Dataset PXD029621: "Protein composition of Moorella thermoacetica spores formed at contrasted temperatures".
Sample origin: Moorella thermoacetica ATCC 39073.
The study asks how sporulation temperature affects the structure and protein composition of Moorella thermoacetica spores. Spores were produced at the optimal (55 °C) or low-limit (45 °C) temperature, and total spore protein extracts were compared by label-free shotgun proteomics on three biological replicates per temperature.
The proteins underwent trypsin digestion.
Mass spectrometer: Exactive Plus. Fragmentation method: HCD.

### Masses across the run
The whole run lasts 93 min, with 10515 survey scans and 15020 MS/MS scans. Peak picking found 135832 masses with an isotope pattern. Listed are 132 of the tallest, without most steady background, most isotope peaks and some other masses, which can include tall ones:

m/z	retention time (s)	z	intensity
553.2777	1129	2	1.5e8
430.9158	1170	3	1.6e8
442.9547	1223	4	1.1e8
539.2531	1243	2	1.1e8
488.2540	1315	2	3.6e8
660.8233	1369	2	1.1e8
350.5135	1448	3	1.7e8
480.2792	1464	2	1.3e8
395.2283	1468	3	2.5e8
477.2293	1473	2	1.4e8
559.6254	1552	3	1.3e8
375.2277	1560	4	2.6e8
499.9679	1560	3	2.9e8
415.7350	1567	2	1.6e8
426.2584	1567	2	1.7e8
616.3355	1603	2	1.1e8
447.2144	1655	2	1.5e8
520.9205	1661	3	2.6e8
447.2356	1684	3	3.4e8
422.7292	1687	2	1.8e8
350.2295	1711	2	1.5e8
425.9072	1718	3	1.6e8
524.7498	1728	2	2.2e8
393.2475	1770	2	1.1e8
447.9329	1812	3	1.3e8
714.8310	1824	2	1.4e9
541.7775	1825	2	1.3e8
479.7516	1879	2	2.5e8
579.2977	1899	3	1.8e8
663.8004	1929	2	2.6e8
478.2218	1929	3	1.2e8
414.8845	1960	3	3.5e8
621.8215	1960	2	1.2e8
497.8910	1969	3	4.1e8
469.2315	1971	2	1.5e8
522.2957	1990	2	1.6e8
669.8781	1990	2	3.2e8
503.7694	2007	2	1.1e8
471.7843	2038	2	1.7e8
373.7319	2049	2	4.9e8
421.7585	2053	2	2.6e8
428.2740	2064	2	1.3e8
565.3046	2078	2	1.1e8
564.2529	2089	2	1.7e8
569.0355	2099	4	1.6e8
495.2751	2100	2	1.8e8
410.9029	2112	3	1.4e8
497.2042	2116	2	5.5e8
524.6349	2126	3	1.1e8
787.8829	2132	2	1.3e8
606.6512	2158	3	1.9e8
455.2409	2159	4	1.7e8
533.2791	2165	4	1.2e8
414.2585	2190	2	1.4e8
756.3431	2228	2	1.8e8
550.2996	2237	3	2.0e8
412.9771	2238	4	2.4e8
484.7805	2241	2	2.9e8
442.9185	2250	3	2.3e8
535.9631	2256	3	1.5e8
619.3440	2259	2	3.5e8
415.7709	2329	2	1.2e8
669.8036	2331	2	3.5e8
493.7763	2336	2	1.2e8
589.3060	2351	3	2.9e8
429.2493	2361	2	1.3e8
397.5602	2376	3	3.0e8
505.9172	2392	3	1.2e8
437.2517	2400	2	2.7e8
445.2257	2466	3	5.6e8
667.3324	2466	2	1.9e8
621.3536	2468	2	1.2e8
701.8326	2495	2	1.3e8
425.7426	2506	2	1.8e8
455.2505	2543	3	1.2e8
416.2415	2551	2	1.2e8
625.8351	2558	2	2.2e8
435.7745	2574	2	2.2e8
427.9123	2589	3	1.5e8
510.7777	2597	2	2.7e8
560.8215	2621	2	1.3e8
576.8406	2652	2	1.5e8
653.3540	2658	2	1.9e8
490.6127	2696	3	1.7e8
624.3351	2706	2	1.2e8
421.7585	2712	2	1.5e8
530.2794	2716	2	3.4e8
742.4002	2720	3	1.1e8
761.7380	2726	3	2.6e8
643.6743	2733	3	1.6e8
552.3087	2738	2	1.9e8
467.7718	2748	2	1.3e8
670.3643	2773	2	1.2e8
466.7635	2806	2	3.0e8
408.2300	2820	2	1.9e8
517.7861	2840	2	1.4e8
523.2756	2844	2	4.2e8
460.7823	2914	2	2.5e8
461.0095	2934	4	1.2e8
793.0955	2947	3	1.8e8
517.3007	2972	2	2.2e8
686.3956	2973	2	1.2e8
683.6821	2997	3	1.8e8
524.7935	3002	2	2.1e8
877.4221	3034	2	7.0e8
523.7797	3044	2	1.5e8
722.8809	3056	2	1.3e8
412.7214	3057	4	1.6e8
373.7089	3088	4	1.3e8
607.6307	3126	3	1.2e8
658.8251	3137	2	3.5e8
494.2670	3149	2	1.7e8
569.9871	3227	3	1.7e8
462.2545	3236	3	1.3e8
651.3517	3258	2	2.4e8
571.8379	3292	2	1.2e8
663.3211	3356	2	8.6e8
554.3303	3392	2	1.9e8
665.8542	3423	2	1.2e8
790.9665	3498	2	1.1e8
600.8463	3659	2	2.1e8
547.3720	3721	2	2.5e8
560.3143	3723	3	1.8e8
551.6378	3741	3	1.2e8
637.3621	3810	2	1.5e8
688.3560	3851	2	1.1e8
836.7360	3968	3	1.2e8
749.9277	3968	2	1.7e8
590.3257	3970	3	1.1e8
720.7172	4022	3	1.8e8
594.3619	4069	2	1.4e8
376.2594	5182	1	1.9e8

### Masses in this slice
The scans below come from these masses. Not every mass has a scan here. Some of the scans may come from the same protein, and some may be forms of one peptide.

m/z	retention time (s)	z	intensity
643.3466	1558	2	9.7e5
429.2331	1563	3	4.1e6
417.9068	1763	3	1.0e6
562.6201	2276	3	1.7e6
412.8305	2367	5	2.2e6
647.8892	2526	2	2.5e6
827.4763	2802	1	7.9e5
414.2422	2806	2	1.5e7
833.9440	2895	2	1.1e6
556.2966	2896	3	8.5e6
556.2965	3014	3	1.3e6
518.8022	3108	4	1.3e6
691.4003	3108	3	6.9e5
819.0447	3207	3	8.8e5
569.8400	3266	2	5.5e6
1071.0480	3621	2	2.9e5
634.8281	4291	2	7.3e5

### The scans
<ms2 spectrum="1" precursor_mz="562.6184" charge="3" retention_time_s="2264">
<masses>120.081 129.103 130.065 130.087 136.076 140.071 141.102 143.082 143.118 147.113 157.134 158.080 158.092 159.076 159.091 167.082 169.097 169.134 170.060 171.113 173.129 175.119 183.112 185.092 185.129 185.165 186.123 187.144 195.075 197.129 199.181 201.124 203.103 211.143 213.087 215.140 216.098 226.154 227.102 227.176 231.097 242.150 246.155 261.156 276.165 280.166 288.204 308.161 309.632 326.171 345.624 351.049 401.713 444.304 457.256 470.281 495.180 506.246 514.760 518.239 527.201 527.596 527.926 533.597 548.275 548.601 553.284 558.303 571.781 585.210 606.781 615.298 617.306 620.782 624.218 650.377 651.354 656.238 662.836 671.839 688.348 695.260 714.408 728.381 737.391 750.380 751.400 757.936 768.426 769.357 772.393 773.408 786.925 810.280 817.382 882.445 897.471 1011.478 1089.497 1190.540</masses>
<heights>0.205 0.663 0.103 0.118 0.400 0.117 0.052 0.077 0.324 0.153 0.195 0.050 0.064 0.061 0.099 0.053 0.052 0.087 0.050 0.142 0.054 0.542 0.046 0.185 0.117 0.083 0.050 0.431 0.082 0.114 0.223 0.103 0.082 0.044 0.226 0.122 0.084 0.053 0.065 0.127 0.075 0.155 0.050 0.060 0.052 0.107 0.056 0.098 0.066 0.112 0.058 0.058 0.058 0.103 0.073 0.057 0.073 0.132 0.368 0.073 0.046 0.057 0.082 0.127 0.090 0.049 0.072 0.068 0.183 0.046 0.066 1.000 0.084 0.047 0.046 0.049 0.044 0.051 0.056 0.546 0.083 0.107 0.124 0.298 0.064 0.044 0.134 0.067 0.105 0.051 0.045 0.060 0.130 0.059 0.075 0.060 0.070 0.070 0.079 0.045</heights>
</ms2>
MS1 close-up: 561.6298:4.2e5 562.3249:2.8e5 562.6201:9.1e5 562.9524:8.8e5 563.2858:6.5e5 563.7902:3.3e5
Leading candidate: ETLLSNPEENDLRR
Certainty: 0.99
Other possibilities: none close
Source protein: Fructose-bisphosphate aldolase (Moth_0609, Q2RKV0)
Fragment ions:
615.298 y10++
671.839 y11++
175.119 y1+
514.760 y8++
728.381 y12++
213.087 b2-H2O+
571.781 y9++
506.246 y8-NH3++
326.171 b3-H2O+
280.166 y4++
444.304 y3+
203.103 a2+
231.097 b2+
1011.478 y8-NH3+
606.781 y10-NH3++
158.092 y1-NH3+
401.713 y6++
662.836 y11-H2O++

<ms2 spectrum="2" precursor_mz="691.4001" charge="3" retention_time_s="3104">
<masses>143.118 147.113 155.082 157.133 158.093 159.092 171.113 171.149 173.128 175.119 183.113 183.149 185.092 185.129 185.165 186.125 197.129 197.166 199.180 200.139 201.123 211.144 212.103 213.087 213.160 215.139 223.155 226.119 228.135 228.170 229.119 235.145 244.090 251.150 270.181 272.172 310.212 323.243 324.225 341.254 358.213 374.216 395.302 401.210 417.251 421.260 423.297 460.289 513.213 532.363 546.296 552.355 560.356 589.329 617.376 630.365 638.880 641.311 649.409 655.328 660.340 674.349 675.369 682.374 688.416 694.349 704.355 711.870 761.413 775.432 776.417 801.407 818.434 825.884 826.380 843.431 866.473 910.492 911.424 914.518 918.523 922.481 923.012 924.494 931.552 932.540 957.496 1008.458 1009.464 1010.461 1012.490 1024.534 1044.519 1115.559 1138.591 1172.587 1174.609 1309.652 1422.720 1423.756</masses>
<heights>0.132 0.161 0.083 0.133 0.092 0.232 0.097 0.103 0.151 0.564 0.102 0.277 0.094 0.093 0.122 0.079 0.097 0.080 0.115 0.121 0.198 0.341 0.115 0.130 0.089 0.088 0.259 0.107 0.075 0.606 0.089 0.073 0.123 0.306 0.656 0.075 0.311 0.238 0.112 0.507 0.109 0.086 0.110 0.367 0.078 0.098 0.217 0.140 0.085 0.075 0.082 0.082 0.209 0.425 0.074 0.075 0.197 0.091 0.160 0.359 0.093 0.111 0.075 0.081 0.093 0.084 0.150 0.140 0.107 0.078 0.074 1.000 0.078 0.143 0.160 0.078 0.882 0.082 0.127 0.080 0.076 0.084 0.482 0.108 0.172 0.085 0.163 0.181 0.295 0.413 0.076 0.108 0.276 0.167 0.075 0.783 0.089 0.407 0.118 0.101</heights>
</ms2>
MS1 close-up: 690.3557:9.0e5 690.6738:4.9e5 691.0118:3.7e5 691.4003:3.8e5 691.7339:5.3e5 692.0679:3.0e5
Leading candidate: VKLPLVLHGASGVPDEAITR
Certainty: 0.99
Other possibilities: none close
Source protein: Fructose-bisphosphate aldolase (Moth_0609, Q2RKV0)
Fragment ions:
801.407 y7+
866.473 y17++
1172.587 y12+
228.170 b2+
175.119 y1+
341.254 b3+
923.012 y18++
589.329 y5+
1309.652 y13+
401.210 y7++
655.328 y13++
211.144 b2-NH3+
310.212 PLV internal
251.150 LH internal
1044.519 y10+
223.155 LH-CO internal
323.243 b3-H2O+
423.297 LPLV internal
560.356 PLVLH internal
1115.559 y11+
957.496 y9+
704.355 y6+
711.870 y14++
460.289 y4+
157.133 AI-CO internal
213.087 PD internal
185.165 LV-CO internal
1422.720 y14+
324.225 b3-NH3+
761.413 y15++
197.129 VP internal
185.092 PD-CO internal
185.129 AI internal
158.093 y1-NH3+
213.160 LV internal
215.139 IT internal
186.125 y3-H2O++
617.376 PLVLHG internal

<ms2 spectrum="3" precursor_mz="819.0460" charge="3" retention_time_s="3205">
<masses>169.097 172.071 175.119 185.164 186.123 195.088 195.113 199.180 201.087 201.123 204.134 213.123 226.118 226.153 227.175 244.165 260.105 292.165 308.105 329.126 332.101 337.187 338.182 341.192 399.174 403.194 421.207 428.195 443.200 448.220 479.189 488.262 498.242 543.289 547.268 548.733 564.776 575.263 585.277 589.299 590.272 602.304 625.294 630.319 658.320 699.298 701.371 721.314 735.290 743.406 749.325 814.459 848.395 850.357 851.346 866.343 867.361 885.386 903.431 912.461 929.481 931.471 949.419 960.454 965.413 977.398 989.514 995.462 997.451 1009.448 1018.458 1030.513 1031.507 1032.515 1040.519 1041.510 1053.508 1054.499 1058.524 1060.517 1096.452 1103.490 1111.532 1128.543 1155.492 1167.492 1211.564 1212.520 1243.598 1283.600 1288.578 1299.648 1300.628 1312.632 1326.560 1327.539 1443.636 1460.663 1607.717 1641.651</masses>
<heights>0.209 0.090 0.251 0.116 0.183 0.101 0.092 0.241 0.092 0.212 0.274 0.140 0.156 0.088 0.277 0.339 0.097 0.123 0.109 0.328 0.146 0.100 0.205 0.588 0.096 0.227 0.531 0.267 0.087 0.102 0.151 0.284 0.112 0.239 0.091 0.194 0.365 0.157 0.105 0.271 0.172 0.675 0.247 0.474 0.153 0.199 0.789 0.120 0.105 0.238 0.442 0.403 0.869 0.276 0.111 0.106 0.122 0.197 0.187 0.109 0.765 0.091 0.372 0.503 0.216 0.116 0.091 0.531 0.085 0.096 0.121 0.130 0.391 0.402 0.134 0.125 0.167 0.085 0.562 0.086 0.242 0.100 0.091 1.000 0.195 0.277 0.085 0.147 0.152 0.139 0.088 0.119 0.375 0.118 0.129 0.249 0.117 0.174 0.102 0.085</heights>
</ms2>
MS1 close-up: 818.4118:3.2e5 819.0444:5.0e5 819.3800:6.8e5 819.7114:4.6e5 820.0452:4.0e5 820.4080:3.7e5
Leading candidate: KYEPAC(cam)VFC(cam)GNAEDIVNFHGK
Certainty: 0.99
Other possibilities: none close
Source protein: Transcriptional regulator, AbrB family (Moth_0047, Q2RMF3)
Fragment ions:
848.395 b7+
701.371 y6+
929.481 y8+
602.304 y5+
341.192 y3+
1058.524 y9+
995.462 b8+
421.207 b3+
749.325 b6+
814.459 y7+
1300.628 y12+
329.126 PAC(cam) internal
488.262 y4+
204.134 y2+
589.299 b5+
428.195 PAC(cam)V internal
403.194 b3-H2O+
169.097 PA internal
699.298 b12++
1155.492 b9+
186.123 y2-H2O+
1460.663 y13+
575.263 PAC(cam)VF internal
1243.598 y11+
1212.520 b10+
332.101 C(cam)GN internal
1283.600 y12-NH3+
1040.519 y9-H2O+
1326.560 b11+
1041.510 y9-NH3+
292.165 b2+
1443.636 y13-NH3+
498.242 b8++
912.461 y8-NH3+
308.105 FC(cam) internal
585.277 y5-NH3+
735.290 PAC(cam)VFC(cam) internal
1607.717 y14+
195.088 HG internal
260.105 C(cam)V internal
399.174 NFH internal
1009.448 y18-NH3++
201.087 AE internal
172.071 GN internal
1641.651 b14+
Apparently also in the isolation window: ASFHFMEVM(ox)AC(cam)PAGC(cam)LSGGGQPK/3 at m/z 819.03, with y2+ 244.165, b4+ 443.200, y6+ 543.289, b5+ 590.272, y7+ 630.319, b6+ 721.314, y8+ 743.406, b7+ 850.357, y9+ 903.431, b8+ 949.419, y10+ 960.454, b9+ 1096.452, y12+ 1128.543, b10+ 1167.492, y13+ 1288.578

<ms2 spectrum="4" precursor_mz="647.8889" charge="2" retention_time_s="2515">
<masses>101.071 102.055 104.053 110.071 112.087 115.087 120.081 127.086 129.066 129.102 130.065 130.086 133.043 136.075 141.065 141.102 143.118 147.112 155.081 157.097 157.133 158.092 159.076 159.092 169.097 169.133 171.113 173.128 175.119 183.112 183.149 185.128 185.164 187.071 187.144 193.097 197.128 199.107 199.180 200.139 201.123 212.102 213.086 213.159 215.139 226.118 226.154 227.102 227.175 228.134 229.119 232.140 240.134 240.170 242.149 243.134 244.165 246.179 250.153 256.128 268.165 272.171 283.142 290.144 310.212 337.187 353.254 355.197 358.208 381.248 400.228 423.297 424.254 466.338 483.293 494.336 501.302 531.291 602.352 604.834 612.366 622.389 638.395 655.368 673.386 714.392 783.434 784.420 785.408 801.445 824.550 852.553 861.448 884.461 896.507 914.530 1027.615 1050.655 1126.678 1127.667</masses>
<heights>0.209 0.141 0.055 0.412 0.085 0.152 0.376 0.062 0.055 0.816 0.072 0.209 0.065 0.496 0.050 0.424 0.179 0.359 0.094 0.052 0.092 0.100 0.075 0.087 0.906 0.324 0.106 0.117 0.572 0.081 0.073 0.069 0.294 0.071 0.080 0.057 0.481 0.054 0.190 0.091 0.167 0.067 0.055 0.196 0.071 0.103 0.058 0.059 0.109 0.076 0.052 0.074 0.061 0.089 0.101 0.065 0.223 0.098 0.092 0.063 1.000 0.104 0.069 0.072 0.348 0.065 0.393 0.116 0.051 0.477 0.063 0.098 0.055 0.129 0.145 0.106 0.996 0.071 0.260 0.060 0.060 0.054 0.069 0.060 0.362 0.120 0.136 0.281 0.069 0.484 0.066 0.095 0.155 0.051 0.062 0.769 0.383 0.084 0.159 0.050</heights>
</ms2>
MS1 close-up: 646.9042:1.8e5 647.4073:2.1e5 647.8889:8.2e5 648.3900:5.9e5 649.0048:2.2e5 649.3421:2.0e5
Leading candidate: APVILQATPGTVK
Certainty: 0.99
Other possibilities: none close
Source protein: Fructose-bisphosphate aldolase (Moth_0609, Q2RKV0)
Fragment ions:
268.165 b3+
501.302 y5+
169.097 b2+
129.102 y1-H2O+
914.530 y9+
801.445 y8+
197.128 PV internal
381.248 b4+
141.102 a2+
353.254 a4+
1027.615 y10+
673.386 y7+
147.112 y1+
310.212 PVI internal
169.133 PV-CO internal
185.164 VI-CO internal
784.420 y8-NH3+
602.352 y6+
101.071 imm(Q)
130.086 y1-NH3+
213.159 VI internal
199.180 IL-CO internal
201.123 TV internal
1126.678 y11+
483.293 y5-H2O+
783.434 y8-H2O+
466.338 a5+
173.128 TV-CO internal
355.197 PGTV internal
227.175 IL internal
171.113 TP-CO internal
494.336 b5+
242.149 LQ internal
423.297 PVIL internal
246.179 y2+
155.081 PG internal
250.153 b3-H2O+
240.170 a3+
183.112 TV-H2O internal
159.076 GT internal
256.128 TPG internal
127.086 PG-CO internal
612.366 y12++
622.389 b6+
199.107 TP internal
141.065 GT-H2O internal

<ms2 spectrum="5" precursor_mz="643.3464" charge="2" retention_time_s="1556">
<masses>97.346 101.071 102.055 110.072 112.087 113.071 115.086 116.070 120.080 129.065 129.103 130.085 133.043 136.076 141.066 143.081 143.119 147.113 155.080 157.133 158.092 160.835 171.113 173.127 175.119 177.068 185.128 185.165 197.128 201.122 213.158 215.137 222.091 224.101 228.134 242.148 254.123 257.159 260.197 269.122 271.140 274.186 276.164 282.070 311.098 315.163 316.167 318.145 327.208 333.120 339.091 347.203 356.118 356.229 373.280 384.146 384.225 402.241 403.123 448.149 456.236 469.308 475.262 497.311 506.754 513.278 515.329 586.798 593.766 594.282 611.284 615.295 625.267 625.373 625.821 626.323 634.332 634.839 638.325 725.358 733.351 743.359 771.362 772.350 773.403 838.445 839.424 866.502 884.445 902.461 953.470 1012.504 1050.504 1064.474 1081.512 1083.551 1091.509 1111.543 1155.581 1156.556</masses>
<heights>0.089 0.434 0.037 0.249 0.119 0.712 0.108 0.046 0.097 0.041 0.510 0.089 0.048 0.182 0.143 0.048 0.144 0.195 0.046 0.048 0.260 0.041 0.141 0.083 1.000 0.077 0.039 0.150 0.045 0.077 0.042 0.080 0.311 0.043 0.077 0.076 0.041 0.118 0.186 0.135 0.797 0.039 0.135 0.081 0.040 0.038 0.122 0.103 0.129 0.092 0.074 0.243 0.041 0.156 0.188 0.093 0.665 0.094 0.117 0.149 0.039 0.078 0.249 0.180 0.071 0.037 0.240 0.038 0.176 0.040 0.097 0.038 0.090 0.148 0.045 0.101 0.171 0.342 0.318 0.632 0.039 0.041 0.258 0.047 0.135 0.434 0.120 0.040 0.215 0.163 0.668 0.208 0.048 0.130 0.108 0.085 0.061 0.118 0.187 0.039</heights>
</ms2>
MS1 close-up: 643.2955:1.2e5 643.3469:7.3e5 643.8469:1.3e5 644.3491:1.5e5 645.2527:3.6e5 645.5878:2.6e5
Leading candidate: IGGREEELQVR
Certainty: 0.99
Other possibilities: none close
Source protein: Fructose-bisphosphate aldolase (Moth_0609, Q2RKV0)
Fragment ions:
175.119 y1+
101.071 imm(Q)
634.839 precursor-NH3++
158.092 y1-NH3+
771.362 b7+
515.329 y4+
884.445 b8+
1012.504 b9+
1155.581 y10-NH3+
634.332 precursor-H2O++
902.461 y7+
143.119 a2+
171.113 b2+
773.403 y6+
112.087 imm(R-NH3)
257.159 y2-NH3+
402.241 y3+
228.134 b3+
506.754 b9++
274.186 y2+
586.798 y10++
513.278 b5+
102.055 imm(E)

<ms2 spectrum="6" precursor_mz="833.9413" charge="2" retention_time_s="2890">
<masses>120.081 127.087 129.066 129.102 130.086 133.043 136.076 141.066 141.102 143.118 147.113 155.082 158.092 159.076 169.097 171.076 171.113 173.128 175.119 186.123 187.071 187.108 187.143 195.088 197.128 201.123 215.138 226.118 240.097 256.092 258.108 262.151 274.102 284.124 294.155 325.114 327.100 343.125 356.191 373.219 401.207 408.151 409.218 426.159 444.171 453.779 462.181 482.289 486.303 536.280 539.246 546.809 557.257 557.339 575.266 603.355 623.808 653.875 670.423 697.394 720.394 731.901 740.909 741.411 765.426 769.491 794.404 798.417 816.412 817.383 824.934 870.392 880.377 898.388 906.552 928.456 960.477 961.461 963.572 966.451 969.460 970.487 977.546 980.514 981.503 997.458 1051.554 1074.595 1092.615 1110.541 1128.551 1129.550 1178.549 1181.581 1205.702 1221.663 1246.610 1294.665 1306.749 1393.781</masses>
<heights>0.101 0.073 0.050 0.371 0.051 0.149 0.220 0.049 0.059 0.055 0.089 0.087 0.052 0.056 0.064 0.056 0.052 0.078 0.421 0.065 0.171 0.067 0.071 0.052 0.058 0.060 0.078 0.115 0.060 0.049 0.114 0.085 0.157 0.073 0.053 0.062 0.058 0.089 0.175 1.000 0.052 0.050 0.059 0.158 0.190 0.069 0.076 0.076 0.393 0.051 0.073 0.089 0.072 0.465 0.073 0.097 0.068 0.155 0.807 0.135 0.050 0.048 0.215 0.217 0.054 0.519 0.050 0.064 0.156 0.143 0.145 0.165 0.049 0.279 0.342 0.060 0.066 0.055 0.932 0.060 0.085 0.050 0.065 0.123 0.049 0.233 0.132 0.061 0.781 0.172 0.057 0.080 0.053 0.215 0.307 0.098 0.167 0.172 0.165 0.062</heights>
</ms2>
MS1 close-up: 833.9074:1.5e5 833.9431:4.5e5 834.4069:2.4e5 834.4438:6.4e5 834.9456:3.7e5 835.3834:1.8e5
Leading candidate: ADSSTLEGHVLALPTR
Certainty: 0.99
Other possibilities: none close
Source protein: Small ribosomal subunit protein uS4 (rpsD, Q2RFS5)
Fragment ions:
373.219 y3+
963.572 y9+
670.423 y6+
1092.615 y10+
769.491 y7+
557.339 y5+
175.119 y1+
486.303 y4+
906.552 y8+
1205.702 y11+
898.388 b9+
997.458 b10+
741.411 y14++ M+1
1181.581 b12+
740.909 y14++
444.171 b5-H2O+
356.191 y3-NH3+
1110.541 b11+
1294.665 b13+
187.071 b2+
870.392 a9+
1306.749 y12+
274.102 b3+
653.875 y12++
824.934 precursor-H2O++
697.394 y13++
603.355 y11++
343.125 b4-H2O+
546.809 y10++
969.460 a10+
215.138 TL internal
482.289 y9++
462.181 b5+
575.266 b6+
557.257 b6-H2O+
187.143 TL-CO internal
453.779 y8++
798.417 y15++
1393.781 y13+
1074.595 y10-H2O+
197.128 TL-H2O internal
159.076 a2+
294.155 GHV internal
195.088 GH internal
158.092 y1-NH3+
256.092 b3-H2O+
880.377 b9-H2O+
731.901 y14-H2O++

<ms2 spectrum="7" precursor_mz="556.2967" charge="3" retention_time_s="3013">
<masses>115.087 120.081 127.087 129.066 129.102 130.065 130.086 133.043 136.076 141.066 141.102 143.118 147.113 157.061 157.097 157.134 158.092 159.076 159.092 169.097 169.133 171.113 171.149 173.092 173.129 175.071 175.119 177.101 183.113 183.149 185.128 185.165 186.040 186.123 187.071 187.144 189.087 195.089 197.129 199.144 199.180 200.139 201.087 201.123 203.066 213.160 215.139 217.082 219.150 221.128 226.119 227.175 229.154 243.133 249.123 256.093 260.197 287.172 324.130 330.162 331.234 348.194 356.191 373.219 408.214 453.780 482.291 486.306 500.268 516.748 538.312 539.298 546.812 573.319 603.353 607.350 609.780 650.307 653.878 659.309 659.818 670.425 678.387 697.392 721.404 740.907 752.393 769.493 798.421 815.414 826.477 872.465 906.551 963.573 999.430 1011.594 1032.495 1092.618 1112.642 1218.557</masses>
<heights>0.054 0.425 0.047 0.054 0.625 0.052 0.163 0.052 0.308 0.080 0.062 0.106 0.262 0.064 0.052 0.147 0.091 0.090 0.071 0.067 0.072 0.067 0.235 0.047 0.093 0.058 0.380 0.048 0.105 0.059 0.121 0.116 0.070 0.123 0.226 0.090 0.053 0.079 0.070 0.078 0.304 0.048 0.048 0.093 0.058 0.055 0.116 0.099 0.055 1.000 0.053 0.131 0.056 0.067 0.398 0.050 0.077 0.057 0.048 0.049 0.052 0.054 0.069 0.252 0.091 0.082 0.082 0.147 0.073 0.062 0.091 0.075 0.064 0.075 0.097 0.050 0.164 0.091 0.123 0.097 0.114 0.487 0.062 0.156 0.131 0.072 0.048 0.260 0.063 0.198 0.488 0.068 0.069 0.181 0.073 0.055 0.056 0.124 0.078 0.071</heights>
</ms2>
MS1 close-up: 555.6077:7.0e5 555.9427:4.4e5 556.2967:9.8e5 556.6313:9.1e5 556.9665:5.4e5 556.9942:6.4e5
Same neutral mass as scan 6, in a different charge state, but 2 min later. The peaks in common include scan 6's y9++, y10+, y10++, y11++, y12++, y13++, y14++ and y15++.
Leading candidate: ADSSTLEGHVLALPTR
Certainty: 0.99
Other possibilities: none close
Source protein: Small ribosomal subunit protein uS4 (rpsD, Q2RFS5)
Fragment ions:
670.425 y6+
175.119 y1+
769.493 y7+
373.219 y3+
187.071 b2+
963.573 y9+
697.392 y13++
486.306 y4+
1092.618 y10+
653.878 y12++
603.353 y11++
158.092 y1-NH3+
159.076 a2+
453.780 y8++
482.291 y9++
740.907 y14++
356.191 y3-NH3+
906.551 y8+
546.812 y10++
798.421 y15++
256.093 b3-H2O+
324.130 EGH internal
Apparently also in the isolation window: TFVVGEC(cam)GHAFEALK/3 at m/z 555.61, with y1+ 147.113, b2+ 249.123, y2+ 260.197, y3+ 331.234, b3+ 348.194, y8+ 872.465, y9+ 1032.495, y11+ 1218.557

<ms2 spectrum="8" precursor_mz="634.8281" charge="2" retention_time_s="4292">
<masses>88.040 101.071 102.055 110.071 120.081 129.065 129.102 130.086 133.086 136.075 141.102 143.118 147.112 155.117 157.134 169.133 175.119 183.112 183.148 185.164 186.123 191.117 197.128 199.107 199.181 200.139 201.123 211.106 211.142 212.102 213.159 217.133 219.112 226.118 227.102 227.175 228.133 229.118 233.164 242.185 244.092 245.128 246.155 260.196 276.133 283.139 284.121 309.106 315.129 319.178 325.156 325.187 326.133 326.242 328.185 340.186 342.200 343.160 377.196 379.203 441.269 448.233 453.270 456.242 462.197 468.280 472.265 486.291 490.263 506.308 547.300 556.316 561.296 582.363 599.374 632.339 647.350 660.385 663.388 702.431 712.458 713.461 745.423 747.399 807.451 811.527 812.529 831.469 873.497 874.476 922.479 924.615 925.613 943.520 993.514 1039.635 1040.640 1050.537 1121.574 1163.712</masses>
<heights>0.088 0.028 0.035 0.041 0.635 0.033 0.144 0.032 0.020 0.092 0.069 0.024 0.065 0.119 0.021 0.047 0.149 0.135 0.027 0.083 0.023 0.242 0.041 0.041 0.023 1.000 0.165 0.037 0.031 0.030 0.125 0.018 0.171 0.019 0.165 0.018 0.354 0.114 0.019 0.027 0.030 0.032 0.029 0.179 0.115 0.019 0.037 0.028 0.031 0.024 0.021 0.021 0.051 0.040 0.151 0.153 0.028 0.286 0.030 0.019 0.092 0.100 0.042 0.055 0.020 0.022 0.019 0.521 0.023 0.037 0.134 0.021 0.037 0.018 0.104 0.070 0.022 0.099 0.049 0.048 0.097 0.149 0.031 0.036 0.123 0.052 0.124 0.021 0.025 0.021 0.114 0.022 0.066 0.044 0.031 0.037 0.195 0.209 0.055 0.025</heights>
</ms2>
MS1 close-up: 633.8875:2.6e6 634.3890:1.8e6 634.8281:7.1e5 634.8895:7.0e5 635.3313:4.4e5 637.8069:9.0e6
Leading candidate: FAGADFLVAMAR
Certainty: 0.99
Other possibilities: none close
Source protein: Fructose-bisphosphate aldolase (Moth_0609, Q2RKV0)
Fragment ions:
120.081 imm(F)
191.117 a2+
1050.537 y10+
219.112 b2+
175.119 y1+
547.300 y5+
807.451 y7+
276.133 b3+
922.479 y8+
448.233 y4+
660.385 y6+
88.040 imm(D)
1121.574 y11+
561.296 y11++
993.514 y9+
315.129 AGAD internal
244.092 GAD internal
377.196 y3+
246.155 y2+
462.197 b5+
Apparently also in the isolation window: NIDLVILPEIK/2 at m/z 633.89, with y1+ 147.112, b2+ 228.133, y2+ 260.196, b3+ 343.160, b4+ 456.242, y4+ 486.291, y5+ 599.374, y6+ 712.458, y7+ 811.527, y8+ 924.615, y9+ 1039.635

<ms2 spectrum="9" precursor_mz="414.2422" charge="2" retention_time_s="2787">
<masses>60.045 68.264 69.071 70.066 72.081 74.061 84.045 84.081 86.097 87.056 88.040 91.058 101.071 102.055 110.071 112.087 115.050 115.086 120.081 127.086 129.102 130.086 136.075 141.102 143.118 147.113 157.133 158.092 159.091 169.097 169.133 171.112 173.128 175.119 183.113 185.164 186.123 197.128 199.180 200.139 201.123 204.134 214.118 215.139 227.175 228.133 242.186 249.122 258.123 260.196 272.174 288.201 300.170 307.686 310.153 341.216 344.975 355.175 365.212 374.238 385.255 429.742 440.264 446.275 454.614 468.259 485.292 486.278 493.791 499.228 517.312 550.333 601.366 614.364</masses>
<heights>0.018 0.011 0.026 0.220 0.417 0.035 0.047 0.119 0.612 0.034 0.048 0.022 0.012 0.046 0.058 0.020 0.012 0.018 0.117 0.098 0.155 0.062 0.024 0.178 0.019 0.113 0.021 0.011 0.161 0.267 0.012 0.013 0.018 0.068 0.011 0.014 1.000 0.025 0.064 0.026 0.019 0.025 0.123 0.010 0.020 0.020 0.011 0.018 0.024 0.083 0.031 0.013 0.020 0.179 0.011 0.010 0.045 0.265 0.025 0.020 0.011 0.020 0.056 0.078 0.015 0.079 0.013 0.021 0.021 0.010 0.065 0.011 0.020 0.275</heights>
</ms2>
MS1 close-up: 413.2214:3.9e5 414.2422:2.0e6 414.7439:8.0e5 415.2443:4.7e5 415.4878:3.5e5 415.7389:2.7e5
Leading candidate: NVPAWLK
Certainty: 0.98
Other possibilities: none close
Source protein: Small ribosomal subunit protein uS4 (rpsD, Q2RFS5)
Fragment ions:
186.123 a2+
86.097 imm(L/I)
72.081 imm(V)
614.364 y5+
169.097 PA internal
355.175 PAW internal
70.066 imm(P)
307.686 y5++
141.102 PA-CO internal
159.091 imm(W)
129.102 y1-H2O+
214.118 b2+
84.081 imm(K-NH3)
147.113 y1+
260.196 y2+
468.259 PAWL internal
446.275 y3+
517.312 y4+
130.086 y1-NH3+
87.056 a1+
272.174 WL-CO internal
197.128 VP internal
258.123 AW internal
300.170 WL internal
169.133 VP-CO internal
242.186 y2-H2O+

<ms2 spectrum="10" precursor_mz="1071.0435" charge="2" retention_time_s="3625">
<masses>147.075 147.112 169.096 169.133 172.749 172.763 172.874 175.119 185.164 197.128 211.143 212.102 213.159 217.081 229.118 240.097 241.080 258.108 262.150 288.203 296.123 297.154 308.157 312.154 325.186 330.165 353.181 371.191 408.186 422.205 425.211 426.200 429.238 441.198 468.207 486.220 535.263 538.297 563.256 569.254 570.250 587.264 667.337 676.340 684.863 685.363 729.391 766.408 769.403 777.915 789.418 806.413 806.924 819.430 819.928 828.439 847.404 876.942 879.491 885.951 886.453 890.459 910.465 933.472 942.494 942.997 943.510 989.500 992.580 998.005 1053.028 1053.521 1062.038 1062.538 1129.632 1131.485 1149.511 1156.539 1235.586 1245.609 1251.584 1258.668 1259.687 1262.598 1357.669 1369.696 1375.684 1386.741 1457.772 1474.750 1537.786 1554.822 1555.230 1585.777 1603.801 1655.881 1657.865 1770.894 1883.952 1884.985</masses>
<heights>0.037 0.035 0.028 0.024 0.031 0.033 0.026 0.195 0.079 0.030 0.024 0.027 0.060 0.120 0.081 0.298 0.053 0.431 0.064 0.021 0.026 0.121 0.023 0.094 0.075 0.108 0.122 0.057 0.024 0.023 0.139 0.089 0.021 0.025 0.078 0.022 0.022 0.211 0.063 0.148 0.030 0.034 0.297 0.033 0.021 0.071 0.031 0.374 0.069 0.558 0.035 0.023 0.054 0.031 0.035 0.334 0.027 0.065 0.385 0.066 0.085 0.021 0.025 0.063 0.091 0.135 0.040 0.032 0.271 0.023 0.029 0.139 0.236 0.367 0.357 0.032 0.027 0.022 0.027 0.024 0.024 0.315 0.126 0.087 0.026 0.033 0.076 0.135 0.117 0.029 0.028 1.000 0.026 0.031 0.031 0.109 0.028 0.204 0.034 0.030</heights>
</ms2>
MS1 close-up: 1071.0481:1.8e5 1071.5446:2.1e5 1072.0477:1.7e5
Leading candidate: EQIDTPAQEHLIVELYSR
Certainty: 0.99
Other possibilities: none close
Source protein: Small ribosomal subunit protein uS4 (rpsD, Q2RFS5)
Fragment ions:
1554.822 y13+
777.915 y13++
258.108 b2+
879.491 y7+
766.408 y6+
1062.538 precursor-NH3++
1129.632 y9+
828.439 y14++
1258.668 y10+
240.097 b2-H2O+
667.337 y5+
992.580 y8+
1062.038 precursor-H2O++
538.297 y4+
1770.894 y15+
175.119 y1+
569.254 b5-H2O+
425.211 y3+
942.997 y16++ M+1
1386.741 y11+
353.181 b3-H2O+
297.154 PAQ internal
217.081 DT internal
1457.772 y12+
1655.881 y14+
330.165 IDT internal
312.154 IDT-H2O internal
942.494 y16++
426.200 PAQE internal
1262.598 b11+
886.453 y15++ M+1
229.118 ID internal
185.164 IV-CO internal
468.207 b4-H2O+
1375.684 b12+
685.363 y11-NH3++
769.403 y13-NH3++
885.951 y15++
876.942 y15-H2O++
262.150 y2+
563.256 PAQEH internal
213.159 IV internal
371.191 b3+
241.080 b2-NH3+
819.928 y14-NH3++
587.264 b5+
676.340 PAQEHL internal
1369.696 y11-NH3+
729.391 y12++
1603.801 b14+
1585.777 b14-H2O+
819.430 y14-H2O++
1474.750 b13+
169.096 PA internal
1537.786 y13-NH3+
1149.511 b10+
1357.669 b12-H2O+
408.186 y3-NH3+
998.005 y17-NH3++
486.220 b4+
684.863 y11-H2O++

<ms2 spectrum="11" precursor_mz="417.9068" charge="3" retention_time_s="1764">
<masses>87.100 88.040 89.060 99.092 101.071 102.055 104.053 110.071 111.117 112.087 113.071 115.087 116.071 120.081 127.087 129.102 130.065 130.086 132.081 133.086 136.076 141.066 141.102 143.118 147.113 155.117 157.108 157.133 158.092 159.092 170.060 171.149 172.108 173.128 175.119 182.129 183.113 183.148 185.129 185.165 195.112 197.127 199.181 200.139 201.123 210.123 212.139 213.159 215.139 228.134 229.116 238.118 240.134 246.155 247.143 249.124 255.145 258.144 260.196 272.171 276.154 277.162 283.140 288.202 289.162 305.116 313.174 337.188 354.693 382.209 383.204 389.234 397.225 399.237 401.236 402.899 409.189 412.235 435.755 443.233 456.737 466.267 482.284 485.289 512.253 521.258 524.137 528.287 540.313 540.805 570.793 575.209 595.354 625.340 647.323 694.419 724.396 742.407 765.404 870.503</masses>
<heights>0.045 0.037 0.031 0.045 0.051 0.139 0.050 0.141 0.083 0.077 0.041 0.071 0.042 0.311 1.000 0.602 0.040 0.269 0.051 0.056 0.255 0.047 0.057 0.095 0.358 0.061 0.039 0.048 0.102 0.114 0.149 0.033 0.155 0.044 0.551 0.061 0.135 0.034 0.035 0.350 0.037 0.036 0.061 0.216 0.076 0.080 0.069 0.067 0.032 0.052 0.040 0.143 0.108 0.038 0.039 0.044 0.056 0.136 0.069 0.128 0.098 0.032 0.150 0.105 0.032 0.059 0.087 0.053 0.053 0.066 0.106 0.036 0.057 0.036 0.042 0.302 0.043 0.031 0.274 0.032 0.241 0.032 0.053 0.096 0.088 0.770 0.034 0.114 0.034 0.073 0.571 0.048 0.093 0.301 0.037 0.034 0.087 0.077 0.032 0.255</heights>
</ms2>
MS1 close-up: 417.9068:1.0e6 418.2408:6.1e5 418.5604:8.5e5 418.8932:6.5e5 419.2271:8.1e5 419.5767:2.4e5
Leading candidate: none found

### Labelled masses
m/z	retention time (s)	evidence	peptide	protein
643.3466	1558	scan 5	IGGREEELQVR	Fructose-bisphosphate aldolase (Q2RKV0)
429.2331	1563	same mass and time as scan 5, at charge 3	IGGREEELQVR	Fructose-bisphosphate aldolase (Q2RKV0)
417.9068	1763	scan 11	unknown	-
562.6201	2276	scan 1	ETLLSNPEENDLRR	Fructose-bisphosphate aldolase (Q2RKV0)
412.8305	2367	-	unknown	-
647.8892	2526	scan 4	APVILQATPGTVK	Fructose-bisphosphate aldolase (Q2RKV0)
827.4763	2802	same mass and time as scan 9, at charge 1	NVPAWLK	rpsD
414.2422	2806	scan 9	NVPAWLK	rpsD
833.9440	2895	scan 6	ADSSTLEGHVLALPTR	rpsD
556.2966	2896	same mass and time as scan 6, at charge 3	ADSSTLEGHVLALPTR	rpsD
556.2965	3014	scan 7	ADSSTLEGHVLALPTR	rpsD
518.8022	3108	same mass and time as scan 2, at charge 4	VKLPLVLHGASGVPDEAITR	Fructose-bisphosphate aldolase (Q2RKV0)
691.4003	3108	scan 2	VKLPLVLHGASGVPDEAITR	Fructose-bisphosphate aldolase (Q2RKV0)
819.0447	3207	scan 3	KYEPAC(cam)VFC(cam)GNAEDIVNFHGK	Transcriptional regulator, AbrB family (Q2RMF3)
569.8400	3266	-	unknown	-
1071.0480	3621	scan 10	EQIDTPAQEHLIVELYSR	rpsD
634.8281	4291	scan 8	FAGADFLVAMAR	Fructose-bisphosphate aldolase (Q2RKV0)

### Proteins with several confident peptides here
- Scans 1, 2, 4, 5 and 8: 5 peptides of Fructose-bisphosphate aldolase (Moth_0609, Q2RKV0). These scans cover residues 43-67, 138-148, 201-220 and 245-258 of its 284 residues.
- Scans 6, 7, 9 and 10: 3 peptides of Small ribosomal subunit protein uS4 (rpsD, Q2RFS5). These scans cover residues 168-208 of its 208 residues.